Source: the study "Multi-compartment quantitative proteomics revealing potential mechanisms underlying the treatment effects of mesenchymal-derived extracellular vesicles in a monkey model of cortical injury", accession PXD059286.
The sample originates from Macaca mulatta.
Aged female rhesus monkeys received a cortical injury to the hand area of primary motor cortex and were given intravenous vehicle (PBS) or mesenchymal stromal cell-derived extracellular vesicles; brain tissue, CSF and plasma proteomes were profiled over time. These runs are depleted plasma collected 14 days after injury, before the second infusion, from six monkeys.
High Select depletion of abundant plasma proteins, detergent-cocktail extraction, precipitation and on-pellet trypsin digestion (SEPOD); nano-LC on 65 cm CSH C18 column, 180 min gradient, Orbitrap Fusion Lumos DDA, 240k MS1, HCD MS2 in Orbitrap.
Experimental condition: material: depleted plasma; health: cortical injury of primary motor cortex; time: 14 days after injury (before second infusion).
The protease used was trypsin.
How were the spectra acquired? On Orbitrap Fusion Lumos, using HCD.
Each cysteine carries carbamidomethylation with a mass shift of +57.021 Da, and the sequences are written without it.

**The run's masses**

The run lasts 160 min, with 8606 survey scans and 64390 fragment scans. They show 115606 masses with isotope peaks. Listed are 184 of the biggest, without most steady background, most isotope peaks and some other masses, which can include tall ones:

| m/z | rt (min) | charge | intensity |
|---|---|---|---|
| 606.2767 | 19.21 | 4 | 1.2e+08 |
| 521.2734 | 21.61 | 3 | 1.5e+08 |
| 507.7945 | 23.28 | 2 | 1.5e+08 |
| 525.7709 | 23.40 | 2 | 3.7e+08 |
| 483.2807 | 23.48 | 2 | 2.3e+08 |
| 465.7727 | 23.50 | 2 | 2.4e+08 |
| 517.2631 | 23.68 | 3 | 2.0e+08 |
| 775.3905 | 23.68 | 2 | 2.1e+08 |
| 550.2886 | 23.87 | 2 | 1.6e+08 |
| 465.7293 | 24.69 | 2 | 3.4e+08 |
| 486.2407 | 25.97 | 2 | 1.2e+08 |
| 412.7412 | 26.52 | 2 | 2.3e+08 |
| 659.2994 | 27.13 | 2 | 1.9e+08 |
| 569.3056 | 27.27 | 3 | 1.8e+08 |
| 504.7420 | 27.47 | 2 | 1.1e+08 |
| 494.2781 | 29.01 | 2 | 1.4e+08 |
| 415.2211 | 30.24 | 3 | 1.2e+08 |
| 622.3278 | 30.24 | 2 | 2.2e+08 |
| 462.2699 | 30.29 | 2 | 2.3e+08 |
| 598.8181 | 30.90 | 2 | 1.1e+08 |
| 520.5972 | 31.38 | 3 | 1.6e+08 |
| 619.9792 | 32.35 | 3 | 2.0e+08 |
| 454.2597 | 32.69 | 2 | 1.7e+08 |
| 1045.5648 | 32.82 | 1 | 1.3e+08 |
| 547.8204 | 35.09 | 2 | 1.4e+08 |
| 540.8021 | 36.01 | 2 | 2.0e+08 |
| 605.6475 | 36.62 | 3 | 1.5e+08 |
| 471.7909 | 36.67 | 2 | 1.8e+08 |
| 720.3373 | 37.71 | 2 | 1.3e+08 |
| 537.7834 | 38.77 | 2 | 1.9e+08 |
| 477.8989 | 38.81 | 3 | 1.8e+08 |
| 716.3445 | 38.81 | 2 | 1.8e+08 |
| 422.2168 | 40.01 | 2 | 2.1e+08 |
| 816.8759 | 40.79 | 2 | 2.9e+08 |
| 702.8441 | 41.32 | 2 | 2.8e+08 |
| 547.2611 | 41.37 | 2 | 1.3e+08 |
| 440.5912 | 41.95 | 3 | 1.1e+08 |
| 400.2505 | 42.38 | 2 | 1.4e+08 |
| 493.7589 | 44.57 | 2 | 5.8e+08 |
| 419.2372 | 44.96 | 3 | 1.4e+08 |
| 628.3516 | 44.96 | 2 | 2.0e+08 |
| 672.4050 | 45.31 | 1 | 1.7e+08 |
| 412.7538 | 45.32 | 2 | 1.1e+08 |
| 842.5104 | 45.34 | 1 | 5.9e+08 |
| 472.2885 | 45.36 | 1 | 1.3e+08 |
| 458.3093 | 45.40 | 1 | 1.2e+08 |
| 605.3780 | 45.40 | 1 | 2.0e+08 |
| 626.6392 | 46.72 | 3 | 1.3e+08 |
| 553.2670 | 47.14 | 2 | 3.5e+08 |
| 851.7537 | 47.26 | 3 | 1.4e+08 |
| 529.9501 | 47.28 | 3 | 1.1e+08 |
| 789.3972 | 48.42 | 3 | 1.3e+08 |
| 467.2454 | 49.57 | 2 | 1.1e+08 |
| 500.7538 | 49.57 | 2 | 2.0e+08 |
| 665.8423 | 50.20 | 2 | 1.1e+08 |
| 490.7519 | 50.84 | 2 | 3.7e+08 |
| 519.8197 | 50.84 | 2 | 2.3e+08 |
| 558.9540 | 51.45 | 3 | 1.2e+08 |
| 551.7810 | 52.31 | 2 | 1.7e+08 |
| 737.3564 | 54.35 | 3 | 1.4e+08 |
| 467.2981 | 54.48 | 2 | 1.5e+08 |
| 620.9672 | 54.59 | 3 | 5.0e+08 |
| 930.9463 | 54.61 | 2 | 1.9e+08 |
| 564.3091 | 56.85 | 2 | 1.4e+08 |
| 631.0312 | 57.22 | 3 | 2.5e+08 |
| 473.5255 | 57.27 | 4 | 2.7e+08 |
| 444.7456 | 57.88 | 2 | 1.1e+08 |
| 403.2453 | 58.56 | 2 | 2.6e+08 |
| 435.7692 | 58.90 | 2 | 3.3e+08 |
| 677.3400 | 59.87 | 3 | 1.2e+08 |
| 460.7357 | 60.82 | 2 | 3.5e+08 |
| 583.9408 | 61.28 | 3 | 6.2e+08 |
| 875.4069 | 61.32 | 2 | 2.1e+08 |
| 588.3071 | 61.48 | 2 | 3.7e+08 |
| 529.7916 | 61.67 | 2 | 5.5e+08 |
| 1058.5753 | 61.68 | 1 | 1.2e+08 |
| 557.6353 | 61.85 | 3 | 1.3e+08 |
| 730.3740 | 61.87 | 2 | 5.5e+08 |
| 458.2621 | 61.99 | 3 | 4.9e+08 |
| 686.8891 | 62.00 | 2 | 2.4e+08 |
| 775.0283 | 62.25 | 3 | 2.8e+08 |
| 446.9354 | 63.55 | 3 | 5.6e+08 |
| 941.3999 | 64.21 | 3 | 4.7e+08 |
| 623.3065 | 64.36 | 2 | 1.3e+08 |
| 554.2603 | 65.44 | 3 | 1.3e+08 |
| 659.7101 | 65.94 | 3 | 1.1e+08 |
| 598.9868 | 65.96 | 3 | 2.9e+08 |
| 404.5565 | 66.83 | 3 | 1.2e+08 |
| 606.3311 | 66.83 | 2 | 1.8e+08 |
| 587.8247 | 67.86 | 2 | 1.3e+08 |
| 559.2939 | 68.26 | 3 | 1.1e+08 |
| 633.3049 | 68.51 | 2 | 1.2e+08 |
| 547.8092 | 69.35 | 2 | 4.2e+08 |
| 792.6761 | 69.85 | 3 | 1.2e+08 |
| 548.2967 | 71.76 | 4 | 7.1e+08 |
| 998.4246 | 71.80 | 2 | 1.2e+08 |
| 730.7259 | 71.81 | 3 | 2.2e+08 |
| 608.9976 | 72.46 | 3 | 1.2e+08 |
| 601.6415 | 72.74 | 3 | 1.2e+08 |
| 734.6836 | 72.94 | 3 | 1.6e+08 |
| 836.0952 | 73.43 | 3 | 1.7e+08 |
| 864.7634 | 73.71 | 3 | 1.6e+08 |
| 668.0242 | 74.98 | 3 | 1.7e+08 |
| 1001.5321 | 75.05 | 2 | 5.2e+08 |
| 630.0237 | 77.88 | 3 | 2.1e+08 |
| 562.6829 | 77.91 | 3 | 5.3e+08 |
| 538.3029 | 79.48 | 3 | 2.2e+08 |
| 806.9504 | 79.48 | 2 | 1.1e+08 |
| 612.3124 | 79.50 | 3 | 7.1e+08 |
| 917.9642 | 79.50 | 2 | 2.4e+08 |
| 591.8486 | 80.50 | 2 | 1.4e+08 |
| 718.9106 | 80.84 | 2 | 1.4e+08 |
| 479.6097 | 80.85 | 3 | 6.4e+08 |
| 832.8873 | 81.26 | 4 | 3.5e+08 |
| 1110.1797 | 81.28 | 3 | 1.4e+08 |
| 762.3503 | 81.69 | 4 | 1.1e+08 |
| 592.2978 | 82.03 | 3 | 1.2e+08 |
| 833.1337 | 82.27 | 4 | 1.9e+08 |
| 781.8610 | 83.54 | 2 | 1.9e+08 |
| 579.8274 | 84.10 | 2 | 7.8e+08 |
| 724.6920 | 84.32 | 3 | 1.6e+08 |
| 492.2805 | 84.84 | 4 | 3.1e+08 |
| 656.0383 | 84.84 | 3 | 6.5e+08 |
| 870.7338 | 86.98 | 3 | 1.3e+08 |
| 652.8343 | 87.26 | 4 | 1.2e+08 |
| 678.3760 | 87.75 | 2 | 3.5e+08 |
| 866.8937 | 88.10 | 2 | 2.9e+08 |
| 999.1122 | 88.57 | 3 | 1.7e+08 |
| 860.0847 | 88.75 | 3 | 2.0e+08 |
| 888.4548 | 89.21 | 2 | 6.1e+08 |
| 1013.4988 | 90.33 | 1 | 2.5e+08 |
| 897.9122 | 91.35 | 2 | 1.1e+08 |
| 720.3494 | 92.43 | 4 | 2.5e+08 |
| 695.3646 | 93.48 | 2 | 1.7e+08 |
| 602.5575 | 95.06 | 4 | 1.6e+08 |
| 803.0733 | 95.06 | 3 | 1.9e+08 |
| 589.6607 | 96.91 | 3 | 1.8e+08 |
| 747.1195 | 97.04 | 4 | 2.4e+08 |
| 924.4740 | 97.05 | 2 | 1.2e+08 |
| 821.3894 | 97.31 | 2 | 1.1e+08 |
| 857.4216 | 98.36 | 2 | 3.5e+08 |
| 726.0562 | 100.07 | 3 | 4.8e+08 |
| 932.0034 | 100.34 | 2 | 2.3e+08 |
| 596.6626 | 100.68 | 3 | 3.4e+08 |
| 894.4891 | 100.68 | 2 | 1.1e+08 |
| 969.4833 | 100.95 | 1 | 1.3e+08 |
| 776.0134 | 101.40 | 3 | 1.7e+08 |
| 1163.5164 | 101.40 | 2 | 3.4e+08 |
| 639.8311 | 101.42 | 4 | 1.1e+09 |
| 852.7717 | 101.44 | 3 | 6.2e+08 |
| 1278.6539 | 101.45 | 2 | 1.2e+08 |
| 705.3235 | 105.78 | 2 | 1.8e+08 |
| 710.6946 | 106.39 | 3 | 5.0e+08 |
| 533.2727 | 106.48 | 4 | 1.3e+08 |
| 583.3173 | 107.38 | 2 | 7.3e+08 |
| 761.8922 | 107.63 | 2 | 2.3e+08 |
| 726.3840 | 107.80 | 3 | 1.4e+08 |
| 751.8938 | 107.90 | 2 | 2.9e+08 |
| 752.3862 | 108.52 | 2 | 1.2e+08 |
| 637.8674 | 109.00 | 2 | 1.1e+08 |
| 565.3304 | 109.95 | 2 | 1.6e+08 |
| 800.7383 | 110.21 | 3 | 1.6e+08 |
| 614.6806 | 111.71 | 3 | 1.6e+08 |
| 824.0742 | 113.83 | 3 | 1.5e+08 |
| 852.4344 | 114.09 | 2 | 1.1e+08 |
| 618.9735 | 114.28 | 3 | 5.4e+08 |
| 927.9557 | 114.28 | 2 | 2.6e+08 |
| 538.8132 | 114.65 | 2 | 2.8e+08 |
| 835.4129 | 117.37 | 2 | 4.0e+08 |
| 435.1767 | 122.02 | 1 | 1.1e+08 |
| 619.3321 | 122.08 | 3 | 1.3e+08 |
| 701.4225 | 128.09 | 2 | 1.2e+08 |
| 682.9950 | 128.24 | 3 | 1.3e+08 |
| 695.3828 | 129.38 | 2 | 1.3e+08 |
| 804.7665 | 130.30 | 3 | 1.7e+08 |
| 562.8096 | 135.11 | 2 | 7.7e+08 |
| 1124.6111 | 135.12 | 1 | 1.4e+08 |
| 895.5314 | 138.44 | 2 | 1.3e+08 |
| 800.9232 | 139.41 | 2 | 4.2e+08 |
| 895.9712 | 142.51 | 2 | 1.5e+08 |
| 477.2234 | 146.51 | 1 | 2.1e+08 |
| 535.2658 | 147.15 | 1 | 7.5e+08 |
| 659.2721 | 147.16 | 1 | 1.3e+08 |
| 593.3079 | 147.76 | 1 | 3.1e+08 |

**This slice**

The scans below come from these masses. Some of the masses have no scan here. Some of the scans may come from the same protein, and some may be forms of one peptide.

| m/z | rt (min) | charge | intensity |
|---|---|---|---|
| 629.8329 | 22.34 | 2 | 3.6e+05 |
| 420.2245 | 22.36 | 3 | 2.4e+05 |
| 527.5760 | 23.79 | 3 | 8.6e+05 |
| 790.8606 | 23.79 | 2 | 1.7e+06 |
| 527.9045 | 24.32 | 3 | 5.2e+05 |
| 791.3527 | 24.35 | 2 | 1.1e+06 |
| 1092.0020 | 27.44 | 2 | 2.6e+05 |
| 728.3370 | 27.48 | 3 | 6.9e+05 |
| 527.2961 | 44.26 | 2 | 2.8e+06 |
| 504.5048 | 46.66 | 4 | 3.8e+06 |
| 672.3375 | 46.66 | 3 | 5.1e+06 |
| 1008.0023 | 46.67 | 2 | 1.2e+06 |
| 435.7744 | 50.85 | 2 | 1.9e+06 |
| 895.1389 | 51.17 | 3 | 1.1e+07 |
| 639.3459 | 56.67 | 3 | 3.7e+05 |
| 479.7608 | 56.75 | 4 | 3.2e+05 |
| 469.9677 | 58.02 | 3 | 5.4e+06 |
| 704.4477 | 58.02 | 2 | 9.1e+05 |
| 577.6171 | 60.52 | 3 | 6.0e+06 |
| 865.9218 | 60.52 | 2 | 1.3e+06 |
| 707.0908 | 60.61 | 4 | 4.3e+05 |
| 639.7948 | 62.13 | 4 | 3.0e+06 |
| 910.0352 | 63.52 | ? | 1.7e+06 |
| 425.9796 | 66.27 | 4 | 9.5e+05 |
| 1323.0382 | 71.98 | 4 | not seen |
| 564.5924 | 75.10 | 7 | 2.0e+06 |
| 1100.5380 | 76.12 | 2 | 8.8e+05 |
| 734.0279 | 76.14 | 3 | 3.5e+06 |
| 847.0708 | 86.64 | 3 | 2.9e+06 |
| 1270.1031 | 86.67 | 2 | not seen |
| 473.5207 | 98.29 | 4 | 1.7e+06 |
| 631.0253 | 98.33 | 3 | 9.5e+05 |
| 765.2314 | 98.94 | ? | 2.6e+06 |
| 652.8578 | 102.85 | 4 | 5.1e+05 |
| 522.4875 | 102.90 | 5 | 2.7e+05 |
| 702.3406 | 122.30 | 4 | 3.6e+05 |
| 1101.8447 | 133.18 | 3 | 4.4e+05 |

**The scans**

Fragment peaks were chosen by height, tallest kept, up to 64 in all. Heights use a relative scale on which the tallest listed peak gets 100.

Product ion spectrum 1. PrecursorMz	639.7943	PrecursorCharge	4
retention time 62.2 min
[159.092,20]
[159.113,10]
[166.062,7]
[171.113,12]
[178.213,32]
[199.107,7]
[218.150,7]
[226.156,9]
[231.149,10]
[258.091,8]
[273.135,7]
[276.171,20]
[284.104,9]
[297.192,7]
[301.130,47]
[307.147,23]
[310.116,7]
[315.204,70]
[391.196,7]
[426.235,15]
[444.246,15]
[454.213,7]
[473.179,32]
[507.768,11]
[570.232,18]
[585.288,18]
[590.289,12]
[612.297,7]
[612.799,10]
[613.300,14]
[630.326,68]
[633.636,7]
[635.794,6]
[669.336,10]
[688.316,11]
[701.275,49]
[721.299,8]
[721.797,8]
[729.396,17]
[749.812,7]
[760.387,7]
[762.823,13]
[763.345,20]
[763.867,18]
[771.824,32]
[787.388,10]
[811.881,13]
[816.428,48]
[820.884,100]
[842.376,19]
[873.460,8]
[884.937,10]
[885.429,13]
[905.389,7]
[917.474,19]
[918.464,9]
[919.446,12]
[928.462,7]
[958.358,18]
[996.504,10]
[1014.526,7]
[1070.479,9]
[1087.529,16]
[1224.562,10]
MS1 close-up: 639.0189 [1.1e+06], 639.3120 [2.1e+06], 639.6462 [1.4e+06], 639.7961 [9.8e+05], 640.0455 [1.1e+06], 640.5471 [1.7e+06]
Likeliest peptide: YHGDPMPCPKEETPTSVWEPAK
Match probability: 0.99
Protein: Complement C1s subcomponent (C1S, H9FZ52)
Fragment matches: W immonium 159.09, internal TP-CO 171.11, internal TP 199.11, y2 218.15, internal PK 226.16, internal PC 258.09, a2 273.14, y3-H2O 297.19, b2 301.13, internal HGD 310.12, y3 315.20, y4-H2O 426.24, y4 444.25, b4 473.18, y9(2+) 507.77, b5 570.23, internal PKEET 585.29, y5-NH3 613.30, y5 630.33, b6 701.28, b12(2+) 721.30, b12(2+) isotope 721.80, y6 729.40, b13-H2O(2+) 762.82, b13(2+) 771.82, y7 816.43, b16-H2O(2+) 905.39, y8 917.47, y16-H2O(2+) 919.45, b8 958.36, y9 1014.53

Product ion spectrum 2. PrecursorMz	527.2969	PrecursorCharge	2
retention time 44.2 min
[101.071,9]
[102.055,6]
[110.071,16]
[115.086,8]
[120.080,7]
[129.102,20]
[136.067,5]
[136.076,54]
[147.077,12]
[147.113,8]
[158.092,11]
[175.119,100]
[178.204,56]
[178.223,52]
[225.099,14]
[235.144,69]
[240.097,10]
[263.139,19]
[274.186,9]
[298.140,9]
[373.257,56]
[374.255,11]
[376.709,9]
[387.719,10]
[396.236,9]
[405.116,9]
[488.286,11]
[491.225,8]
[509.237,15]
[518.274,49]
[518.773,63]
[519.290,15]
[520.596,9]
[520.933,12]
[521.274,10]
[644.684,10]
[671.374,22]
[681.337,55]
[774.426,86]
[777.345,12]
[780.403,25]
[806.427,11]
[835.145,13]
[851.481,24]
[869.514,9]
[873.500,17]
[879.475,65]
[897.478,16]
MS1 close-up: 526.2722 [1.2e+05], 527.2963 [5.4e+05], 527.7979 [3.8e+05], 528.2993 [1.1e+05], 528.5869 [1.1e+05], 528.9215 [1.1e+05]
Likeliest peptide: YVFRDVVR
Match probability: 0.95
Protein: Complement C1s subcomponent (C1S, H9FZ52)
Fragment matches: F immonium 120.08, Y immonium 136.08, y1-NH3 158.09, y1 175.12, a2 235.14, b2 263.14, y2 274.19, y3 373.26, y6-NH3(2+) 387.72, y6(2+) 396.24, y4 488.29, internal VFRD 518.27, b5 681.34, y6-NH3 774.43, b6 780.40, a7 851.48, y7-NH3 873.50, b7 879.48

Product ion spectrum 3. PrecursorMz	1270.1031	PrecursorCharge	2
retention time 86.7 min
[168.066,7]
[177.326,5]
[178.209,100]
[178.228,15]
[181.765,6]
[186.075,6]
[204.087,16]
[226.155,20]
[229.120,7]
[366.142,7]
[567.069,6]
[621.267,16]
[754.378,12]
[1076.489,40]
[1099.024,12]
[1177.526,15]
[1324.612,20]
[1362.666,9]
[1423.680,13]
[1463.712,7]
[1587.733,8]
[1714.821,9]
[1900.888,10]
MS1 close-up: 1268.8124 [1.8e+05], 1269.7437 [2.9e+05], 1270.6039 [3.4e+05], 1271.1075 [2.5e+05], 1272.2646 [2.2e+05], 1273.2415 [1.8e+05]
Likeliest peptide: VENPKADAGAYVFTPNMICAGGEK
Match probability: 0.90
Protein: Complement C1s subcomponent (C1S, H9FZ52)
Fragment matches: internal PK 226.16, b2 229.12, y6 621.27, b7 754.38, y10 1076.49, y21(2+) 1099.02, y11 1177.53, y12 1324.61, b13 1362.67, y13 1423.68, b14 1463.71, y16 1714.82, y18 1900.89

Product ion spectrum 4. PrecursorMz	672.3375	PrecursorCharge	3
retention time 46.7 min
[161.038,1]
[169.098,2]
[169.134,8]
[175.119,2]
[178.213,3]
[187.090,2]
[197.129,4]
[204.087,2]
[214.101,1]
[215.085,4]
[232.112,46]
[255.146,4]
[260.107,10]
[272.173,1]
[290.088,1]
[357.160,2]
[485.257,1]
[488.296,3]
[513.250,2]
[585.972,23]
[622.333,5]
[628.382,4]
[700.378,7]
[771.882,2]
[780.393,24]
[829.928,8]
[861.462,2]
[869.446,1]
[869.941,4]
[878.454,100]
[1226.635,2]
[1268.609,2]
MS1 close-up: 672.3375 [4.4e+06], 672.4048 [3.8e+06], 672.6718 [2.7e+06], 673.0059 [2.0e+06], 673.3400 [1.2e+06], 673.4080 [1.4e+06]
Likeliest peptide: CVPVCGVPREPFEGKQR
Match probability: 0.99
Protein: Complement C1s subcomponent (C1S, H9FZ52)
Fragment matches: internal VP-CO 169.13, y1 175.12, internal VP 197.13, a2 232.11, b2 260.11, b3 357.16, y4 488.30, internal PVCGV 513.25, y15(3+) 585.97, y10(2+) 622.33, y12(2+) 700.38, y13-NH3(2+) 771.88, y13(2+) 780.39, y14(2+) 829.93, y7 861.46, y15-H2O(2+) 869.45, y15-NH3(2+) 869.94, y15(2+) 878.45, y10-NH3 1226.64

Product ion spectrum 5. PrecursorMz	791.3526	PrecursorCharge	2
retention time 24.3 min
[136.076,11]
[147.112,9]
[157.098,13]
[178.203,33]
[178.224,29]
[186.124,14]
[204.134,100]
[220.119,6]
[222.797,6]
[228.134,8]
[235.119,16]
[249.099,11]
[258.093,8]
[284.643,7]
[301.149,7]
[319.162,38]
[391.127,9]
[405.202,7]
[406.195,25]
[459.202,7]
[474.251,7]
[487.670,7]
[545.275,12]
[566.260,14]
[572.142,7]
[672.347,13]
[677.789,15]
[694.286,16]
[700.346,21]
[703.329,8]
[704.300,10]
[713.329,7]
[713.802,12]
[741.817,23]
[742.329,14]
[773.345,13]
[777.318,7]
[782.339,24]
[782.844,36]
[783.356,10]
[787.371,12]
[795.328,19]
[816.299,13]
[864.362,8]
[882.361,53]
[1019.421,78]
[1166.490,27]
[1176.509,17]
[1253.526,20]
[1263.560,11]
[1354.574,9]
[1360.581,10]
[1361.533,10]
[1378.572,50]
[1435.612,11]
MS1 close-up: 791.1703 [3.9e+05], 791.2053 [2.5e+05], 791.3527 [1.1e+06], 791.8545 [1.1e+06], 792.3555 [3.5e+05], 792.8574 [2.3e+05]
Likeliest peptide: VGATSFHSTCQSN(+0.98)GK
Match probability: 0.99
Protein: Complement C1s subcomponent (C1S, H9FZ52)
Fragment matches: y1 147.11, b2 157.10, y2-H2O 186.12, y2 204.13, b3 228.13, y3-H2O 301.15, y3 319.16, y4 406.20, internal SFHS 459.20, b6-H2O 545.28, a7 672.35, y12(2+) 677.79, y6 694.29, b7 700.35, y13-H2O(2+) 704.30, y14(2+) 741.82, y7-H2O 777.32, prec-H2O(2+) 782.34, prec-NH3(2+) 782.84, b8 787.37, y7 795.33, y8-H2O 864.36, y8 882.36, y9 1019.42, y10 1166.49, b11 1176.51, y11 1253.53, b12 1263.56, y12 1354.57, b13-H2O 1360.58, b13-NH3 1361.53, b13 1378.57, b14 1435.61

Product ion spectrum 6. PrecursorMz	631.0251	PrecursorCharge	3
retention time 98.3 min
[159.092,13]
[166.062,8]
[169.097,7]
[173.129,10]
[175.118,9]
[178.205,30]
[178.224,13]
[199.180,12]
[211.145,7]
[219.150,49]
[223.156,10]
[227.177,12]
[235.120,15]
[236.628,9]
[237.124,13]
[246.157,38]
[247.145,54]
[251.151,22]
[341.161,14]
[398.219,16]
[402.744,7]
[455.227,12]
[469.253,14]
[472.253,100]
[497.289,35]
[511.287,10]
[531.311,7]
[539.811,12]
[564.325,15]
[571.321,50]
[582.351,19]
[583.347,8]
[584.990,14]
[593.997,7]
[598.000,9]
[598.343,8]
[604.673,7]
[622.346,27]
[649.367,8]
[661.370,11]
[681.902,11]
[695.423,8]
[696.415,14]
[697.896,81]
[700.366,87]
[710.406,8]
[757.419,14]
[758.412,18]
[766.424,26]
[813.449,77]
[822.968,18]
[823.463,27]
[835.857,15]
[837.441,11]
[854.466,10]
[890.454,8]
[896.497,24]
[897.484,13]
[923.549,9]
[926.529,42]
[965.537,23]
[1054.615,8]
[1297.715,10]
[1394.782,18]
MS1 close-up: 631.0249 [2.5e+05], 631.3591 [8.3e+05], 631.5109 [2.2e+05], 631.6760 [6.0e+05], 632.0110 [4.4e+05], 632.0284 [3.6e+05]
Likeliest peptide: VFIHPGWKLLEVPEAR
Match probability: 0.99
Protein: Complement C1s subcomponent (C1S, H9FZ52)
Fragment matches: W immonium 159.09, y1 175.12, internal LL-CO 199.18, a2 219.15, internal IH-CO 223.16, internal LL 227.18, internal HP 235.12, y4(2+) 236.63, y2 246.16, b2 247.15, internal IH 251.15, internal PGW 341.16, y7-H2O(2+) 398.22, y4-NH3 455.23, y4 472.25, b4 497.29, y13(3+) 511.29, b9(2+) 539.81, y5 571.32, y15(3+) 598.00, y11(2+) 649.37, internal PGWKLL 695.42, y12(2+) 697.90, y6 700.37, b12(2+) 710.41, y13-H2O(2+) 757.42, y13(2+) 766.42, y7 813.45, y14(2+) 822.97, b14(2+) 823.46, b7 837.44, y15(2+) 896.50, y8 926.53, b8 965.54, y9 1054.62, y11 1297.72, y12 1394.78

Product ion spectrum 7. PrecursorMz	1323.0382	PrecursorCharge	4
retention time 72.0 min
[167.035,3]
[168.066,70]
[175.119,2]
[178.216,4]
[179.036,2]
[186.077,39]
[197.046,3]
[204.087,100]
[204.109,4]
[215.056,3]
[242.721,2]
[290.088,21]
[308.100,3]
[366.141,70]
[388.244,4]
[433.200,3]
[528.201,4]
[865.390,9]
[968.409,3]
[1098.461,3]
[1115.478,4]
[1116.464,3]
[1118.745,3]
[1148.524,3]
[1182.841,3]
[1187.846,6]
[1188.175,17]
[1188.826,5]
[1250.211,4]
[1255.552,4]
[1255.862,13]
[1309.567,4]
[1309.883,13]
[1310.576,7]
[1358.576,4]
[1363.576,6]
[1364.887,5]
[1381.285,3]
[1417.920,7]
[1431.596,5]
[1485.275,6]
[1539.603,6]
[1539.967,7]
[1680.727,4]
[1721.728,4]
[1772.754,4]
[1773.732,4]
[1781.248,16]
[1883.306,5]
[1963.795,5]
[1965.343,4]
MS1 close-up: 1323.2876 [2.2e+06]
Likeliest peptide: unassigned

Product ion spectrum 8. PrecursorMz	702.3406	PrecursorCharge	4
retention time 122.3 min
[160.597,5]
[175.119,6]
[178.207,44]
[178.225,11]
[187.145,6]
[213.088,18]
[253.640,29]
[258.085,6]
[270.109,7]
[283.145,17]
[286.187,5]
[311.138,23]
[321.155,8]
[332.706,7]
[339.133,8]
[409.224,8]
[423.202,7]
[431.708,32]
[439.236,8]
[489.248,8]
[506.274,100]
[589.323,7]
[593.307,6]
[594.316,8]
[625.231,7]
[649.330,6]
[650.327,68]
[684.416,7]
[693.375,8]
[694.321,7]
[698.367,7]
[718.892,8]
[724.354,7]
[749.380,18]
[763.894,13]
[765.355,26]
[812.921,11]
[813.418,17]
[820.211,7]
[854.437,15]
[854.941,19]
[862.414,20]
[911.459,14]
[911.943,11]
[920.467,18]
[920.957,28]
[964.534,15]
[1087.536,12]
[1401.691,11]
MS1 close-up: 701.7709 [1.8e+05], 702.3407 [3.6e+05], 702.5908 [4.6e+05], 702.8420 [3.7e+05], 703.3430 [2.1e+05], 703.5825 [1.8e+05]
Likeliest peptide: no peptide assigned

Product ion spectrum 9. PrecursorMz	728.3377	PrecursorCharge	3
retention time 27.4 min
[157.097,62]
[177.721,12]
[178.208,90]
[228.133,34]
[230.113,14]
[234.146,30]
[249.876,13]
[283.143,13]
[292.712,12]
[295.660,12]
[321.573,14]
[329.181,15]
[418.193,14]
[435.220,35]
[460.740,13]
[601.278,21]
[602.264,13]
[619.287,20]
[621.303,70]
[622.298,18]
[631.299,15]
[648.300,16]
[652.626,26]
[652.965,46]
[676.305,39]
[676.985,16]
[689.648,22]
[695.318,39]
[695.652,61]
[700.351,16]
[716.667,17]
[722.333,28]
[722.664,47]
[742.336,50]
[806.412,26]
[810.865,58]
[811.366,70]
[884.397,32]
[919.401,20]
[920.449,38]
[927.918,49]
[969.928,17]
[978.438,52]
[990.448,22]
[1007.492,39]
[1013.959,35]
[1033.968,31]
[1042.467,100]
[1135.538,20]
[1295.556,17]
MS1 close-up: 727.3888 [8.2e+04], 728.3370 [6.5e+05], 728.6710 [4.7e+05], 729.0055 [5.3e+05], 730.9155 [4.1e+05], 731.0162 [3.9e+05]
Against scan 5, the neutral mass is about 601.30 Da heavier. Recurring here: scan 5's b2, b3 and b7. Shifted by that mass, divided by the ion's charge: scan 5's y3 to 920.45 (y8 here), y4 to 1007.49 (y9 here), y12(2+) to 978.44 (y17(2+) here), y14(2+) to 1042.47 (y19(2+) here).
Likeliest peptide: VGATSFHSTCQSNGKWSNSK
Match probability: 0.99
Protein: Complement C1s subcomponent (C1S, H9FZ52)
Fragment matches: b2 157.10, b3 228.13, internal GAT 230.11, y2 234.15, b4 329.18, y4-NH3 418.19, y4 435.22, y8(2+) 460.74, y5 621.30, y11(2+) 648.30, y17(3+) 652.63, y17(3+) isotope 652.97, y18(3+) 676.31, y19(3+) 695.32, y19(3+) isotope 695.65, b7 700.35, prec-H2O(3+) 722.33, prec-NH3(3+) 722.66, y13(2+) 742.34, y7 806.41, y14(2+) 810.87, y14(2+) isotope 811.37, y15(2+) 884.40, y16-NH3(2+) 919.40, y8 920.45, y16(2+) 927.92, y17-NH3(2+) 969.93, y17(2+) 978.44, y9-NH3 990.45, y9 1007.49, y18(2+) 1013.96, y19-NH3(2+) 1033.97, y19(2+) 1042.47, y10 1135.54, y11 1295.56

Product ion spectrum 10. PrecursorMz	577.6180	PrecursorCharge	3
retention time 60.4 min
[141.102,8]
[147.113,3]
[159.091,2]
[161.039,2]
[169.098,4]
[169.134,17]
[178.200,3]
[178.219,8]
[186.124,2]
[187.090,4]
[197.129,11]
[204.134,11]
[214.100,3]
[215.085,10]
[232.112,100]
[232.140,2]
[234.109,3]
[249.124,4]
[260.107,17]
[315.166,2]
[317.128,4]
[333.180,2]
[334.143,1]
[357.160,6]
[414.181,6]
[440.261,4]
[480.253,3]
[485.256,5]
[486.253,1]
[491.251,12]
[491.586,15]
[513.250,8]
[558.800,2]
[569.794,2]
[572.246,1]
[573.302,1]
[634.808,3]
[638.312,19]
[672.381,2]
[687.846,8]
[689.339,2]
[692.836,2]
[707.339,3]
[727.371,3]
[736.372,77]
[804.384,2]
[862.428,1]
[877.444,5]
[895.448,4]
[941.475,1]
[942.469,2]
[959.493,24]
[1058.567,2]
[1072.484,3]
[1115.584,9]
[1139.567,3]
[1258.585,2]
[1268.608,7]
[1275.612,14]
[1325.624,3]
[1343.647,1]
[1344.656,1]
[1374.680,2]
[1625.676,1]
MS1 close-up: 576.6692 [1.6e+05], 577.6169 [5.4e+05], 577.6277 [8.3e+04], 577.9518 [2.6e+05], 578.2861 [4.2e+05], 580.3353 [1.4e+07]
Compared with scan 4, the neutral mass is about 284.16 Da lighter. Shared peaks include that scan's b2 and b3. Shifted by that mass, divided by the ion's charge: that scan's y4 to 204.13 (y2 here), y13(2+) to 638.31 (y11(2+) here), y14(2+) to 687.85 (y12(2+) here), y15(2+) to 736.37 (y13(2+) here), y15(3+) to 491.25 (y13(3+) here).
Likeliest peptide: CVPVCGVPREPFEGK
Match probability: 0.99
Protein: Complement C1s subcomponent (C1S, H9FZ52)
Fragment matches: y1 147.11, internal VP-CO 169.13, y2-H2O 186.12, internal VP 197.13, y2 204.13, a2 232.11, b2 260.11, y3-H2O 315.17, internal VCG 317.13, y3 333.18, internal FEG 334.14, b3 357.16, internal PVCG 414.18, y4 480.25, y13(3+) 491.25, y13(3+) isotope 491.59, b9(2+) 513.25, y11(2+) 638.31, y12(2+) 687.85, y13-H2O(2+) 727.37, y13(2+) 736.37, y8-H2O 941.48, y8-NH3 942.47, y8 959.49, y9 1058.57, y10 1115.58, y11-NH3 1258.59, y11 1275.61, y12 1374.68

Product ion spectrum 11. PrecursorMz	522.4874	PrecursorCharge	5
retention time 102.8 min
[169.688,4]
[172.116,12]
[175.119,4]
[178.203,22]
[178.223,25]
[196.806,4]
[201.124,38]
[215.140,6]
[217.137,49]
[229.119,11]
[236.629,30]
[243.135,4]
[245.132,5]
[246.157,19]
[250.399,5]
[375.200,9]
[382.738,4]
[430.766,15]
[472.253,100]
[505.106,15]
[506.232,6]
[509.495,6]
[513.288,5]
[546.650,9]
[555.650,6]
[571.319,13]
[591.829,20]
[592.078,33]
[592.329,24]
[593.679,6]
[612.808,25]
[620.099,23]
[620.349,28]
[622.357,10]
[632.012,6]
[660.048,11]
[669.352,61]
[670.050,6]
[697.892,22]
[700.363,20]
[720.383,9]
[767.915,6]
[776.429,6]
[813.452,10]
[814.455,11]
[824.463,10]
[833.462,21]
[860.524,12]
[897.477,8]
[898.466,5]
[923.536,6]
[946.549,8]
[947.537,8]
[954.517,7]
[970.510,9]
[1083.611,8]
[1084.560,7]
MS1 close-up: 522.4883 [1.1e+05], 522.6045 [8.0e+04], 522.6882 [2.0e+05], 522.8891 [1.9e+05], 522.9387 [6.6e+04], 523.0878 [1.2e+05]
Compared with scan 6, this peptide measures about 717.35 Da heavier. Recurring here: scan 6's y1, y2, y4, y4(2+), y5, y6, y7 and y12(2+).
Likeliest peptide: MLTSERVFIHPGWKLLEVPEAR
Match probability: 0.90
Protein: Complement C1s subcomponent (C1S, H9FZ52)
Fragment matches: y1 175.12, a2 217.14, y4(2+) 236.63, b2 245.13, y2 246.16, y3 375.20, y4 472.25, y5 571.32, y12(2+) 697.89, y6 700.36, y7 813.45, y14-NH3(2+) 814.46

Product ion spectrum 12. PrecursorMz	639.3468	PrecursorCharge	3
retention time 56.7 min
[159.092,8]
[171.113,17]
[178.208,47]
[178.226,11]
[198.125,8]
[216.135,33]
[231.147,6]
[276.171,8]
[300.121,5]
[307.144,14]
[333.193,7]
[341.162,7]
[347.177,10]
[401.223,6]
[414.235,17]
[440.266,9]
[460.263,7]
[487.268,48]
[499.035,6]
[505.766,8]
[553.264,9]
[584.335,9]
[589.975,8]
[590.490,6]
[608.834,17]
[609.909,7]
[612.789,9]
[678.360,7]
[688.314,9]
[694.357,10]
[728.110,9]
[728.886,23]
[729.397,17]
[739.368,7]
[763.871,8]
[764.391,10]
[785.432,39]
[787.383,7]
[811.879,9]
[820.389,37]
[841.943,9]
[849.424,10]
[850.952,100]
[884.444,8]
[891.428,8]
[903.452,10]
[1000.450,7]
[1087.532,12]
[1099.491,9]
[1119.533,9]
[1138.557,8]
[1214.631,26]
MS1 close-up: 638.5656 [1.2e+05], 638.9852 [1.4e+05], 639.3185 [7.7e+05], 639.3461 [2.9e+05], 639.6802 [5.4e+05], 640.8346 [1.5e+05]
Likeliest peptide: SKMLTSERVFIHPGWK
Match probability: 0.90
Protein: Complement C1s subcomponent (C1S, H9FZ52)
Fragment matches: W immonium 159.09, b2-H2O 198.13, b2 216.14, y2 333.19, internal PGW 341.16, b3 347.18, b4 460.26, y4 487.27, y11(2+) 678.36, y12(2+) 728.89, y13(2+) 785.43, y14-H2O(2+) 841.94, y14(2+) 850.95

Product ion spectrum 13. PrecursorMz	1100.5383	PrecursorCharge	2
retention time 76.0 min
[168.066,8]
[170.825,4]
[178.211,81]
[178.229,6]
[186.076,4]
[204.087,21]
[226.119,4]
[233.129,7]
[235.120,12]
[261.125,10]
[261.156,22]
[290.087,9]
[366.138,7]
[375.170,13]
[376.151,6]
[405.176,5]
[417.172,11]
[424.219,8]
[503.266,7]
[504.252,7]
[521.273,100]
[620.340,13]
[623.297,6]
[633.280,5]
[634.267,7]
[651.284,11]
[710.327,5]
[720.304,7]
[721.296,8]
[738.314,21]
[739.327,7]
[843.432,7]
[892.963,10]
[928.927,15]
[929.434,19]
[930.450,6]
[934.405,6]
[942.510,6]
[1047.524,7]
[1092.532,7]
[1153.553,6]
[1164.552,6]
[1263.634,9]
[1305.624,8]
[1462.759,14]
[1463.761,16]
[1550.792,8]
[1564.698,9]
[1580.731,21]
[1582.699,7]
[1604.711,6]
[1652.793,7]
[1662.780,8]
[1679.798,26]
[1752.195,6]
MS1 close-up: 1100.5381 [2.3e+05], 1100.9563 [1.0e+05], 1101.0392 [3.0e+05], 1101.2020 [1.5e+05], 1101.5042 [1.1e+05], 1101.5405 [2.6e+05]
Likeliest peptide: TSNNPHSPIVEEFQVPYNK
Match probability: 0.99
Protein: Complement C1s subcomponent (C1S, H9FZ52)
Fragment matches: internal PY-CO 233.13, internal PH 235.12, internal PY 261.13, y2 261.16, internal EFQ 405.18, b4 417.17, y3 424.22, y4-NH3 504.25, y4 521.27, y5 620.34, b6-H2O 633.28, b6 651.28, a7 710.33, b7-H2O 720.30, b7-NH3 721.30, b7 738.31, b9-H2O 930.45, b10 1047.52, y9 1153.55, b12 1305.62, y12 1462.76, y12 isotope 1463.76, b14 1580.73, b15-NH3 1662.78, b15 1679.80

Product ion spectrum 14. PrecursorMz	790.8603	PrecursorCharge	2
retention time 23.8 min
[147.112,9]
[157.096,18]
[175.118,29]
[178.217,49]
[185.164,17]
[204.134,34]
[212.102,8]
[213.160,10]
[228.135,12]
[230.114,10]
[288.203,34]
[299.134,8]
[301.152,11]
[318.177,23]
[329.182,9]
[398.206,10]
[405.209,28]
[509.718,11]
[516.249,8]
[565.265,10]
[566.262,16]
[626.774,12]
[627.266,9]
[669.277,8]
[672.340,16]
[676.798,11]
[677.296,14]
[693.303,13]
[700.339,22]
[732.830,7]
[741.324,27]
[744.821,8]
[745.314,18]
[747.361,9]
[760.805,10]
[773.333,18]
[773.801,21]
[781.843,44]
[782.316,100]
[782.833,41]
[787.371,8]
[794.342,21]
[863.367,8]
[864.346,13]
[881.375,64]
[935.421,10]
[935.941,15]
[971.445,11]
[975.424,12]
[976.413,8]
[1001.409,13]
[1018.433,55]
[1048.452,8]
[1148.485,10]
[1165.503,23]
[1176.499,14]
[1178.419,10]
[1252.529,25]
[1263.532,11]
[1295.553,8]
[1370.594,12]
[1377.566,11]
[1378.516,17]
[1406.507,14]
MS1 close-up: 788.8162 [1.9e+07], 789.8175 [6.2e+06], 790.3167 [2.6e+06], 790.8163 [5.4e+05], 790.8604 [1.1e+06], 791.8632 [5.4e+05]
Compared with scan 5, this peptide measures about 0.98 Da lighter. Recurring here: scan 5's b2, b3, b7, b8, b11, b12, y1 and y2. Moved by the same mass: scan 5's b13 to 1377.57, y3 to 318.18, y4 to 405.21, y6 to 693.30, y7 to 794.34.
Likeliest peptide: VGATSFHSTCQSNGK
Match probability: 0.99
Protein: Complement C1s subcomponent (C1S, H9FZ52)
Fragment matches: y1 147.11, b2 157.10, y2 204.13, internal GAT-H2O 212.10, b3 228.14, internal GAT 230.11, y3-NH3 301.15, y3 318.18, b4 329.18, b5-H2O 398.21, y4 405.21, y9(2+) 509.72, y5-NH3 516.25, y11(2+) 626.77, a7 672.34, y12(2+) 677.30, y6 693.30, b7 700.34, y14(2+) 741.32, prec-H2O(2+) 781.84, b8 787.37, y7 794.34, y8-H2O 863.37, y8-NH3 864.35, y8 881.38, y9-NH3 1001.41, y9 1018.43, b10 1048.45, y10-NH3 1148.49, y10 1165.50, b11 1176.50, y11 1252.53, b12 1263.53, b13 1377.57

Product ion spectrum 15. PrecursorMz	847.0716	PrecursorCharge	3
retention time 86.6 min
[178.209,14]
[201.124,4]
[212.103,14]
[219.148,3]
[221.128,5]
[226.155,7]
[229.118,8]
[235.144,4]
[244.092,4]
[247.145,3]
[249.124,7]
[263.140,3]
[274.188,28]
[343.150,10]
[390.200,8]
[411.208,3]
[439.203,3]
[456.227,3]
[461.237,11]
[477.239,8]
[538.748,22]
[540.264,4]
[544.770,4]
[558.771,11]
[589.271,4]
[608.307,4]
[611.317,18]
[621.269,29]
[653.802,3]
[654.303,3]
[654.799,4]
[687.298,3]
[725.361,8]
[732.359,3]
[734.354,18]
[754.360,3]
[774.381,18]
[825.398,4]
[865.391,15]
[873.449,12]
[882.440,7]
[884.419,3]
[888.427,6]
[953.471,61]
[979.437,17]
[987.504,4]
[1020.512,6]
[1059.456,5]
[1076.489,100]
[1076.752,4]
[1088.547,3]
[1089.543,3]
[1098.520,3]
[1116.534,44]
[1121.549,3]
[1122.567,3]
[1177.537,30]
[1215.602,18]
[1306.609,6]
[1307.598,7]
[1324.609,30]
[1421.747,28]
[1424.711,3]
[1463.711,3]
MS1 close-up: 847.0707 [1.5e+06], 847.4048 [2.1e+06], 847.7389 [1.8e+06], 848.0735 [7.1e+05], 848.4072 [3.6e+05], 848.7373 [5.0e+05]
The same neutral mass as scan 3, at another charge and at about the same time. Shared peaks include scan 3's b2, b14, y6, y10, y11 and y12.
Likeliest peptide: VENPKADAGAYVFTPNMICAGGEK
Match probability: 0.99
Protein: Complement C1s subcomponent (C1S, H9FZ52)
Fragment matches: a2 201.12, internal NP 212.10, internal VF-CO 219.15, internal FT-CO 221.13, internal PK 226.16, b2 229.12, internal YV-CO 235.14, internal EN 244.09, internal VF 247.15, internal FT 249.12, internal YV 263.14, y4 390.20, internal PNMI 456.23, y5 461.24, b10(2+) 477.24, y10(2+) 538.75, b11(2+) 558.77, y11(2+) 589.27, b12(2+) 608.31, y6 621.27, y12-H2O(2+) 653.80, y12-H2O(2+) isotope 654.30, y12-H2O(2+) 2nd isotope 654.80, internal PNMICA 687.30, b14(2+) 732.36, y7 734.35, y8 865.39, b9 882.44, y17-H2O(2+) 884.42, b10 953.47, y9 979.44, y10-NH3 1059.46, y10 1076.49, a11 1088.55, a11 isotope 1089.54, b11-H2O 1098.52, b11 1116.53, y11 1177.54, b12 1215.60, y12-H2O 1306.61, y12 1324.61, b14 1463.71

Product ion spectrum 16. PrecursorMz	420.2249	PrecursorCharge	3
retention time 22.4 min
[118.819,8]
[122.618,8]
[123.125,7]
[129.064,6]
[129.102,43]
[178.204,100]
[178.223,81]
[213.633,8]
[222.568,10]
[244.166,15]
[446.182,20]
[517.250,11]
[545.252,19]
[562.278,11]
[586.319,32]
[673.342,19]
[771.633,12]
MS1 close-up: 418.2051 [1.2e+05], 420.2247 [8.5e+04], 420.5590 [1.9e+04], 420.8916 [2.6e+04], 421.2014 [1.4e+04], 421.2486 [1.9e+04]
Likeliest peptide: CREVKVENPK
Match probability: 0.90
Protein: Complement C1s subcomponent (C1S, H9FZ52)
Fragment matches: y1-H2O 129.10, y2 244.17, b3 446.18, b4 545.25, y5 586.32, b5 673.34

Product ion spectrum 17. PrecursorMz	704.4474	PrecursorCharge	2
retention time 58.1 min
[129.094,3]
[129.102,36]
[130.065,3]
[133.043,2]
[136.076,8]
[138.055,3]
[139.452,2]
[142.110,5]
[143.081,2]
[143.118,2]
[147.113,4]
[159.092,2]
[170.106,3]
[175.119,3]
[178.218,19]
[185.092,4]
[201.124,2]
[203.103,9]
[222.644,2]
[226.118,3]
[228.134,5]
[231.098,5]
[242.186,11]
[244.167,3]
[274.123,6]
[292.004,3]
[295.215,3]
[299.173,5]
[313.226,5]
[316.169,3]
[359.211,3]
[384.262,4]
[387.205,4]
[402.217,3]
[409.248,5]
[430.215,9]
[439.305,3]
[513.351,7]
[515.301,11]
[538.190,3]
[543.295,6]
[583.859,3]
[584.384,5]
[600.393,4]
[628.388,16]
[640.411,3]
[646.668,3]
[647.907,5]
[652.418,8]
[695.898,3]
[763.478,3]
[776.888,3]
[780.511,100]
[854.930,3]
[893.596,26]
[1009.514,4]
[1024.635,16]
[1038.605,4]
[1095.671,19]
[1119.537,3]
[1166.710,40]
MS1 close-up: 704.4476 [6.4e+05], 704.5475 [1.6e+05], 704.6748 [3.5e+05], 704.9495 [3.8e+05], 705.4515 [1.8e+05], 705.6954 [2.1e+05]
Likeliest peptide: LKAAMLPVAPLRK
Match probability: 0.99
Protein: Complement C1s subcomponent (C1S, H9FZ52)
Fragment matches: y1-H2O 129.10, internal AA 143.08, y1 147.11, b2 242.19, internal AAM 274.12, b3-H2O 295.22, b3 313.23, internal AML 316.17, b4 384.26, internal AAML 387.21, internal KAAM 402.22, y4 513.35, b5 515.30, y11(2+) 583.86, y5 584.38, a6 600.39, b6 628.39, y12(2+) 647.91, y7-NH3 763.48, y7 780.51, y8 893.60, y9 1024.64, y10 1095.67, y11 1166.71

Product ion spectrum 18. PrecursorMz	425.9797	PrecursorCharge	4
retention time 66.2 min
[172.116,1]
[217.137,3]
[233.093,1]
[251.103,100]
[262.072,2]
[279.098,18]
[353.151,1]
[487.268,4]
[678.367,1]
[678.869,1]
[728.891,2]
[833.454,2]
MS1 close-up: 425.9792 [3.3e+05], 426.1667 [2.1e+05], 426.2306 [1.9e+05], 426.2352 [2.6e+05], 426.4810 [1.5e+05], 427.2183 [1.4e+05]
Against scan 12, the neutral mass is about 215.13 Da lighter. Shared peaks include scan 12's y4, y11(2+) and y12(2+).
Likeliest peptide: MLTSERVFIHPGWK
Match probability: 0.60
Lower-ranked matches: something unlisted (0.40)
Protein: Complement C1s subcomponent (C1S, H9FZ52), if the peptide is right
Fragment matches: a2 217.14, y4 487.27, y11(2+) 678.37, y11(2+) isotope 678.87, y12(2+) 728.89

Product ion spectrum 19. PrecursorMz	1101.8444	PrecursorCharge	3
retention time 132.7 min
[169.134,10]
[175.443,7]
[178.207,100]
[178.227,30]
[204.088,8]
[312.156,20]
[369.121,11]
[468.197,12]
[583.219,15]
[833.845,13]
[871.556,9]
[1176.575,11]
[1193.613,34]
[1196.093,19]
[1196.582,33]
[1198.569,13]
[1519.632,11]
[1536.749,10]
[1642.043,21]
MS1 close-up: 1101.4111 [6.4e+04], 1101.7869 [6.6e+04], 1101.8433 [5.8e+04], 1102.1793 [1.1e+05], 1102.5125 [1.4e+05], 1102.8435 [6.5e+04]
Likeliest peptide: CQ(-17.03)PVDCGIPESIENGKVEDPESTLFGSVTR
Match probability: 0.40
Lower-ranked matches: something unlisted (0.60)
Protein: Complement C1s subcomponent (C1S, H9FZ52), if the peptide is right
Fragment matches: internal PVD 312.16, b3 369.12, b4 468.20, b5 583.22, y11-NH3 1176.58, y11 1193.61, y22(2+) 1196.09, y14 1536.75

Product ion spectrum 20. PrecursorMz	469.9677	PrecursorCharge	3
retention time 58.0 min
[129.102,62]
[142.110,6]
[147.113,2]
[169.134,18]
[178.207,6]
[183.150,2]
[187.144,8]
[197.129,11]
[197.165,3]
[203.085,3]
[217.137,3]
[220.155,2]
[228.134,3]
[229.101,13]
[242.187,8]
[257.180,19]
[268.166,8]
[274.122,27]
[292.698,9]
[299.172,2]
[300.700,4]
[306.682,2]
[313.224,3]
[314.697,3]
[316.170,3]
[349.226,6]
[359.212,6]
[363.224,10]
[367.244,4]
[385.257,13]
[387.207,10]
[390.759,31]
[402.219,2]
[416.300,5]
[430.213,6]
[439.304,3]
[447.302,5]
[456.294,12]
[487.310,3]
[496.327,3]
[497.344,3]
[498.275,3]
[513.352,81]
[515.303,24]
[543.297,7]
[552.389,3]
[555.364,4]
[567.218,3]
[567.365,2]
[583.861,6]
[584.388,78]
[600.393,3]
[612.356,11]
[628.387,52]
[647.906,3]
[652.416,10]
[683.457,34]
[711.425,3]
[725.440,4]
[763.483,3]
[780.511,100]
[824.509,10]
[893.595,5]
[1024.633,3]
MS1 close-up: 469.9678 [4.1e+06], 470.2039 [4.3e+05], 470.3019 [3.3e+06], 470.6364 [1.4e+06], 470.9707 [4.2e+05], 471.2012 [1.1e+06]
Same neutral mass as scan 17, at another charge and at about the same time. Recurring here: scan 17's y1, y4, y5, y7, y8, y9, y11(2+) and y12(2+).
Likeliest peptide: LKAAMLPVAPLRK
Match probability: 0.99
Protein: Complement C1s subcomponent (C1S, H9FZ52)
Fragment matches: y1-H2O 129.10, y1 147.11, internal PV-CO 169.13, internal PV 197.13, internal AM 203.09, b2 242.19, y4(2+) 257.18, internal PVA 268.17, internal AAM 274.12, y5(2+) 292.70, b3 313.22, b6(2+) 314.70, internal AML 316.17, b7(2+) 363.22, internal PLR 367.24, internal AAML 387.21, y7(2+) 390.76, internal KAAM 402.22, y3 416.30, y8(2+) 447.30, a5 487.31, y4-NH3 496.33, b5-NH3 498.28, y4 513.35, b5 515.30, y5-NH3 567.37, y11(2+) 583.86, y5 584.39, a6 600.39, b6 628.39, y12(2+) 647.91, y6 683.46, b7 725.44, y7-NH3 763.48, y7 780.51, b8 824.51, y8 893.60, y9 1024.63

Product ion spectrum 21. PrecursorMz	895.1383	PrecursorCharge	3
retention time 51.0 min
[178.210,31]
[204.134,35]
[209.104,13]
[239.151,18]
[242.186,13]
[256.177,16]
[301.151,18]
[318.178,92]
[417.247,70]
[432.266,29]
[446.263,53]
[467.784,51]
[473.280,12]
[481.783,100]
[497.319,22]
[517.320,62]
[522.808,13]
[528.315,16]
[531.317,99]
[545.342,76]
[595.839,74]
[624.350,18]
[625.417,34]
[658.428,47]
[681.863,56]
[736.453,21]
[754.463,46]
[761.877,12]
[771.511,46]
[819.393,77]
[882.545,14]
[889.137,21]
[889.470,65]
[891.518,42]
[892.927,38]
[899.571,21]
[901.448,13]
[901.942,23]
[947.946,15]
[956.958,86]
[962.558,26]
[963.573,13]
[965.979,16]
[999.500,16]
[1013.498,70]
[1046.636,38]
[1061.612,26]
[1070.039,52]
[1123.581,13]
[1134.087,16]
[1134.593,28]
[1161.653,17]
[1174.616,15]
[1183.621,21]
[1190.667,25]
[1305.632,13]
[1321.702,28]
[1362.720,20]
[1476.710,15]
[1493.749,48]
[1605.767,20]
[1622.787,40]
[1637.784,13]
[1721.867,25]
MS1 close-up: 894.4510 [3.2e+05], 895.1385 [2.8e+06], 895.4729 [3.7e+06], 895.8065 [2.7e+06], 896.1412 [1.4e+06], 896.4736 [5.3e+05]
Likeliest peptide: unassigned

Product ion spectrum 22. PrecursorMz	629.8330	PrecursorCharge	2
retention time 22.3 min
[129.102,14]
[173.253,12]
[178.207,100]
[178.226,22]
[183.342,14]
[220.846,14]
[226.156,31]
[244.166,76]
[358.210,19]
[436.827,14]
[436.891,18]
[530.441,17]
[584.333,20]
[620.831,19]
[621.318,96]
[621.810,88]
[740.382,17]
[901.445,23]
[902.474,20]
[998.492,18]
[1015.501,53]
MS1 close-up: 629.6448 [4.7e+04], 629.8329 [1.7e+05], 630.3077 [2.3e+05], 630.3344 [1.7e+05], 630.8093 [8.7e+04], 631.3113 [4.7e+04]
Likeliest peptide: CREVKVENPK
Match probability: 0.60
Lower-ranked matches: something unlisted (0.40)
Protein: Complement C1s subcomponent (C1S, H9FZ52), if the peptide is right
Fragment matches: y1-H2O 129.10, y2-H2O 226.16, y2 244.17, y3 358.21, prec-H2O(2+) 620.83, prec-NH3(2+) 621.32, b7 901.45, b8-NH3 998.49, b8 1015.50

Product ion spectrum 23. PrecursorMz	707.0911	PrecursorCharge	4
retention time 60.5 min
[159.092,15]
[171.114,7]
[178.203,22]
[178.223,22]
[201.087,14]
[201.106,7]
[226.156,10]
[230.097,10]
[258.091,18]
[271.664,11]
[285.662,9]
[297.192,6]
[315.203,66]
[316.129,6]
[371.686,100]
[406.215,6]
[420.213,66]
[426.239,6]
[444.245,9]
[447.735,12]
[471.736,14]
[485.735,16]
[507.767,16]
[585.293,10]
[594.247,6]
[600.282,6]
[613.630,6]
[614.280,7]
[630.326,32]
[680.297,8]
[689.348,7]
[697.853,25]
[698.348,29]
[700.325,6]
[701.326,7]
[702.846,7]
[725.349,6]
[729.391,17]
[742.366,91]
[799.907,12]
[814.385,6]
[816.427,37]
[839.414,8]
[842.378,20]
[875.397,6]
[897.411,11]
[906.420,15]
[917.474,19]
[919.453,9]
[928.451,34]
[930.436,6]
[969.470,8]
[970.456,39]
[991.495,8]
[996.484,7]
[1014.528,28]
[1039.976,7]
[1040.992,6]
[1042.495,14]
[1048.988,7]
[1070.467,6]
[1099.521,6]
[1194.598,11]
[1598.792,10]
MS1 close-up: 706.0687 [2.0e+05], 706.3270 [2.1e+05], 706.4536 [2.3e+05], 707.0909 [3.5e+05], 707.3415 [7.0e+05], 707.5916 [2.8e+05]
Relative to scan 1, the neutral mass is about 269.19 Da heavier. Shared peaks include that scan's y3, y4, y5, y6, y7, y8, y9 and y9(2+). Shifted by that mass, divided by the ion's charge: scan 1's b4 to 742.37 (b6 here), b5 to 839.41 (b7 here), b6 to 970.46 (b8 here), b13(2+) to 906.42 (b15(2+) here).
Likeliest peptide: LRYHGDPMPCPKEETPTSVWEPAK
Match probability: 0.99
Protein: Complement C1s subcomponent (C1S, H9FZ52)
Fragment matches: W immonium 159.09, internal PK 226.16, internal PC-CO 230.10, internal PC 258.09, b4(2+) 285.66, y3-H2O 297.19, y3 315.20, internal WE 316.13, b6(2+) 371.69, b7(2+) 420.21, y4-H2O 426.24, y4 444.25, b8(2+) 485.74, y9(2+) 507.77, internal PKEET 585.29, b10(2+) 614.28, y5 630.33, y6 729.39, b6 742.37, y14(2+) 799.91, y7 816.43, b7 839.41, b15-H2O(2+) 897.41, b15(2+) 906.42, y8 917.47, y16-H2O(2+) 919.45, y16(2+) 928.45, b8 970.46, y9 1014.53, b18-H2O(2+) 1039.98, y18(2+) 1042.50, b18(2+) 1048.99

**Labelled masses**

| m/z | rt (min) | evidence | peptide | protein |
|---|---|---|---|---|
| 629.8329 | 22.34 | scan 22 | CREVKVENPK (uncertain) | C1S, if the peptide is right |
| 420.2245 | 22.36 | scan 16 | CREVKVENPK | C1S |
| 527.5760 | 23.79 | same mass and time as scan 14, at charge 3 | VGATSFHSTCQSNGK | C1S |
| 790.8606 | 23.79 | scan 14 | VGATSFHSTCQSNGK | C1S |
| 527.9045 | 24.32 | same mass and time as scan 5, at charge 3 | VGATSFHSTCQSN(+0.98)GK | C1S |
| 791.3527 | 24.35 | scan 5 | VGATSFHSTCQSN(+0.98)GK | C1S |
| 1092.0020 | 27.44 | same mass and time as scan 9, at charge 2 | VGATSFHSTCQSNGKWSNSK | C1S |
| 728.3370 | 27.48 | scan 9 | VGATSFHSTCQSNGKWSNSK | C1S |
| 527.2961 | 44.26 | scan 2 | YVFRDVVR | C1S |
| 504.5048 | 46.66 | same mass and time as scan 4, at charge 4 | CVPVCGVPREPFEGKQR | C1S |
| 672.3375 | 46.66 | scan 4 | CVPVCGVPREPFEGKQR | C1S |
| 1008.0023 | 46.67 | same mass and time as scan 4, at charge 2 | CVPVCGVPREPFEGKQR | C1S |
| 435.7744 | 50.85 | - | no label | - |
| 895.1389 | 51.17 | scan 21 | no label | - |
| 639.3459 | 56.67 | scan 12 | SKMLTSERVFIHPGWK | C1S |
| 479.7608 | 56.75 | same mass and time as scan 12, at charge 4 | SKMLTSERVFIHPGWK | C1S |
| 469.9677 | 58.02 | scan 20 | LKAAMLPVAPLRK | C1S |
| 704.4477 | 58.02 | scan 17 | LKAAMLPVAPLRK | C1S |
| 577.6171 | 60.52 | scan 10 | CVPVCGVPREPFEGK | C1S |
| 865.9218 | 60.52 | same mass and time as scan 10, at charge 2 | CVPVCGVPREPFEGK | C1S |
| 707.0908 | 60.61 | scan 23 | LRYHGDPMPCPKEETPTSVWEPAK | C1S |
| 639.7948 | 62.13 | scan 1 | YHGDPMPCPKEETPTSVWEPAK | C1S |
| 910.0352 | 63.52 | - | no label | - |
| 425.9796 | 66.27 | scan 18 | MLTSERVFIHPGWK (uncertain) | C1S, if the peptide is right |
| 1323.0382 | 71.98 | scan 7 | no label | - |
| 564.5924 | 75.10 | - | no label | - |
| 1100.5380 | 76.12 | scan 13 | TSNNPHSPIVEEFQVPYNK | C1S |
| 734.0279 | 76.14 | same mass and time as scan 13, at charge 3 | TSNNPHSPIVEEFQVPYNK | C1S |
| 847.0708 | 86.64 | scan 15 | VENPKADAGAYVFTPNMICAGGEK | C1S |
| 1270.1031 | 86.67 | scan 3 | VENPKADAGAYVFTPNMICAGGEK | C1S |
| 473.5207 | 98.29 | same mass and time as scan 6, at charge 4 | VFIHPGWKLLEVPEAR | C1S |
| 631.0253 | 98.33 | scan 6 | VFIHPGWKLLEVPEAR | C1S |
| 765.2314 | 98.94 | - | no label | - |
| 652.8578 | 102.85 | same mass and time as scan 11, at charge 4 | MLTSERVFIHPGWKLLEVPEAR | C1S |
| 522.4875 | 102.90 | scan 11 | MLTSERVFIHPGWKLLEVPEAR | C1S |
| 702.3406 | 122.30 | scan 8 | no label | - |
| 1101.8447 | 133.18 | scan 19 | CQ(-17.03)PVDCGIPESIENGKVEDPESTLFGSVTR (only a guess) | C1S, if the peptide is right |

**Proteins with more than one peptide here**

- Scans 1, 2, 3, 4, 5, 6, 9, 10, 11, 12, 13, 14, 15, 16, 17, 20 and 23: 14 peptides of Complement C1s subcomponent (C1S, H9FZ52). These scans cover residues 87-105, 285-308, 311-318, 332-351, 421-437, 500-523 and 582-623 of its 688 residues. Scans 18, 19 and 22 may belong here too.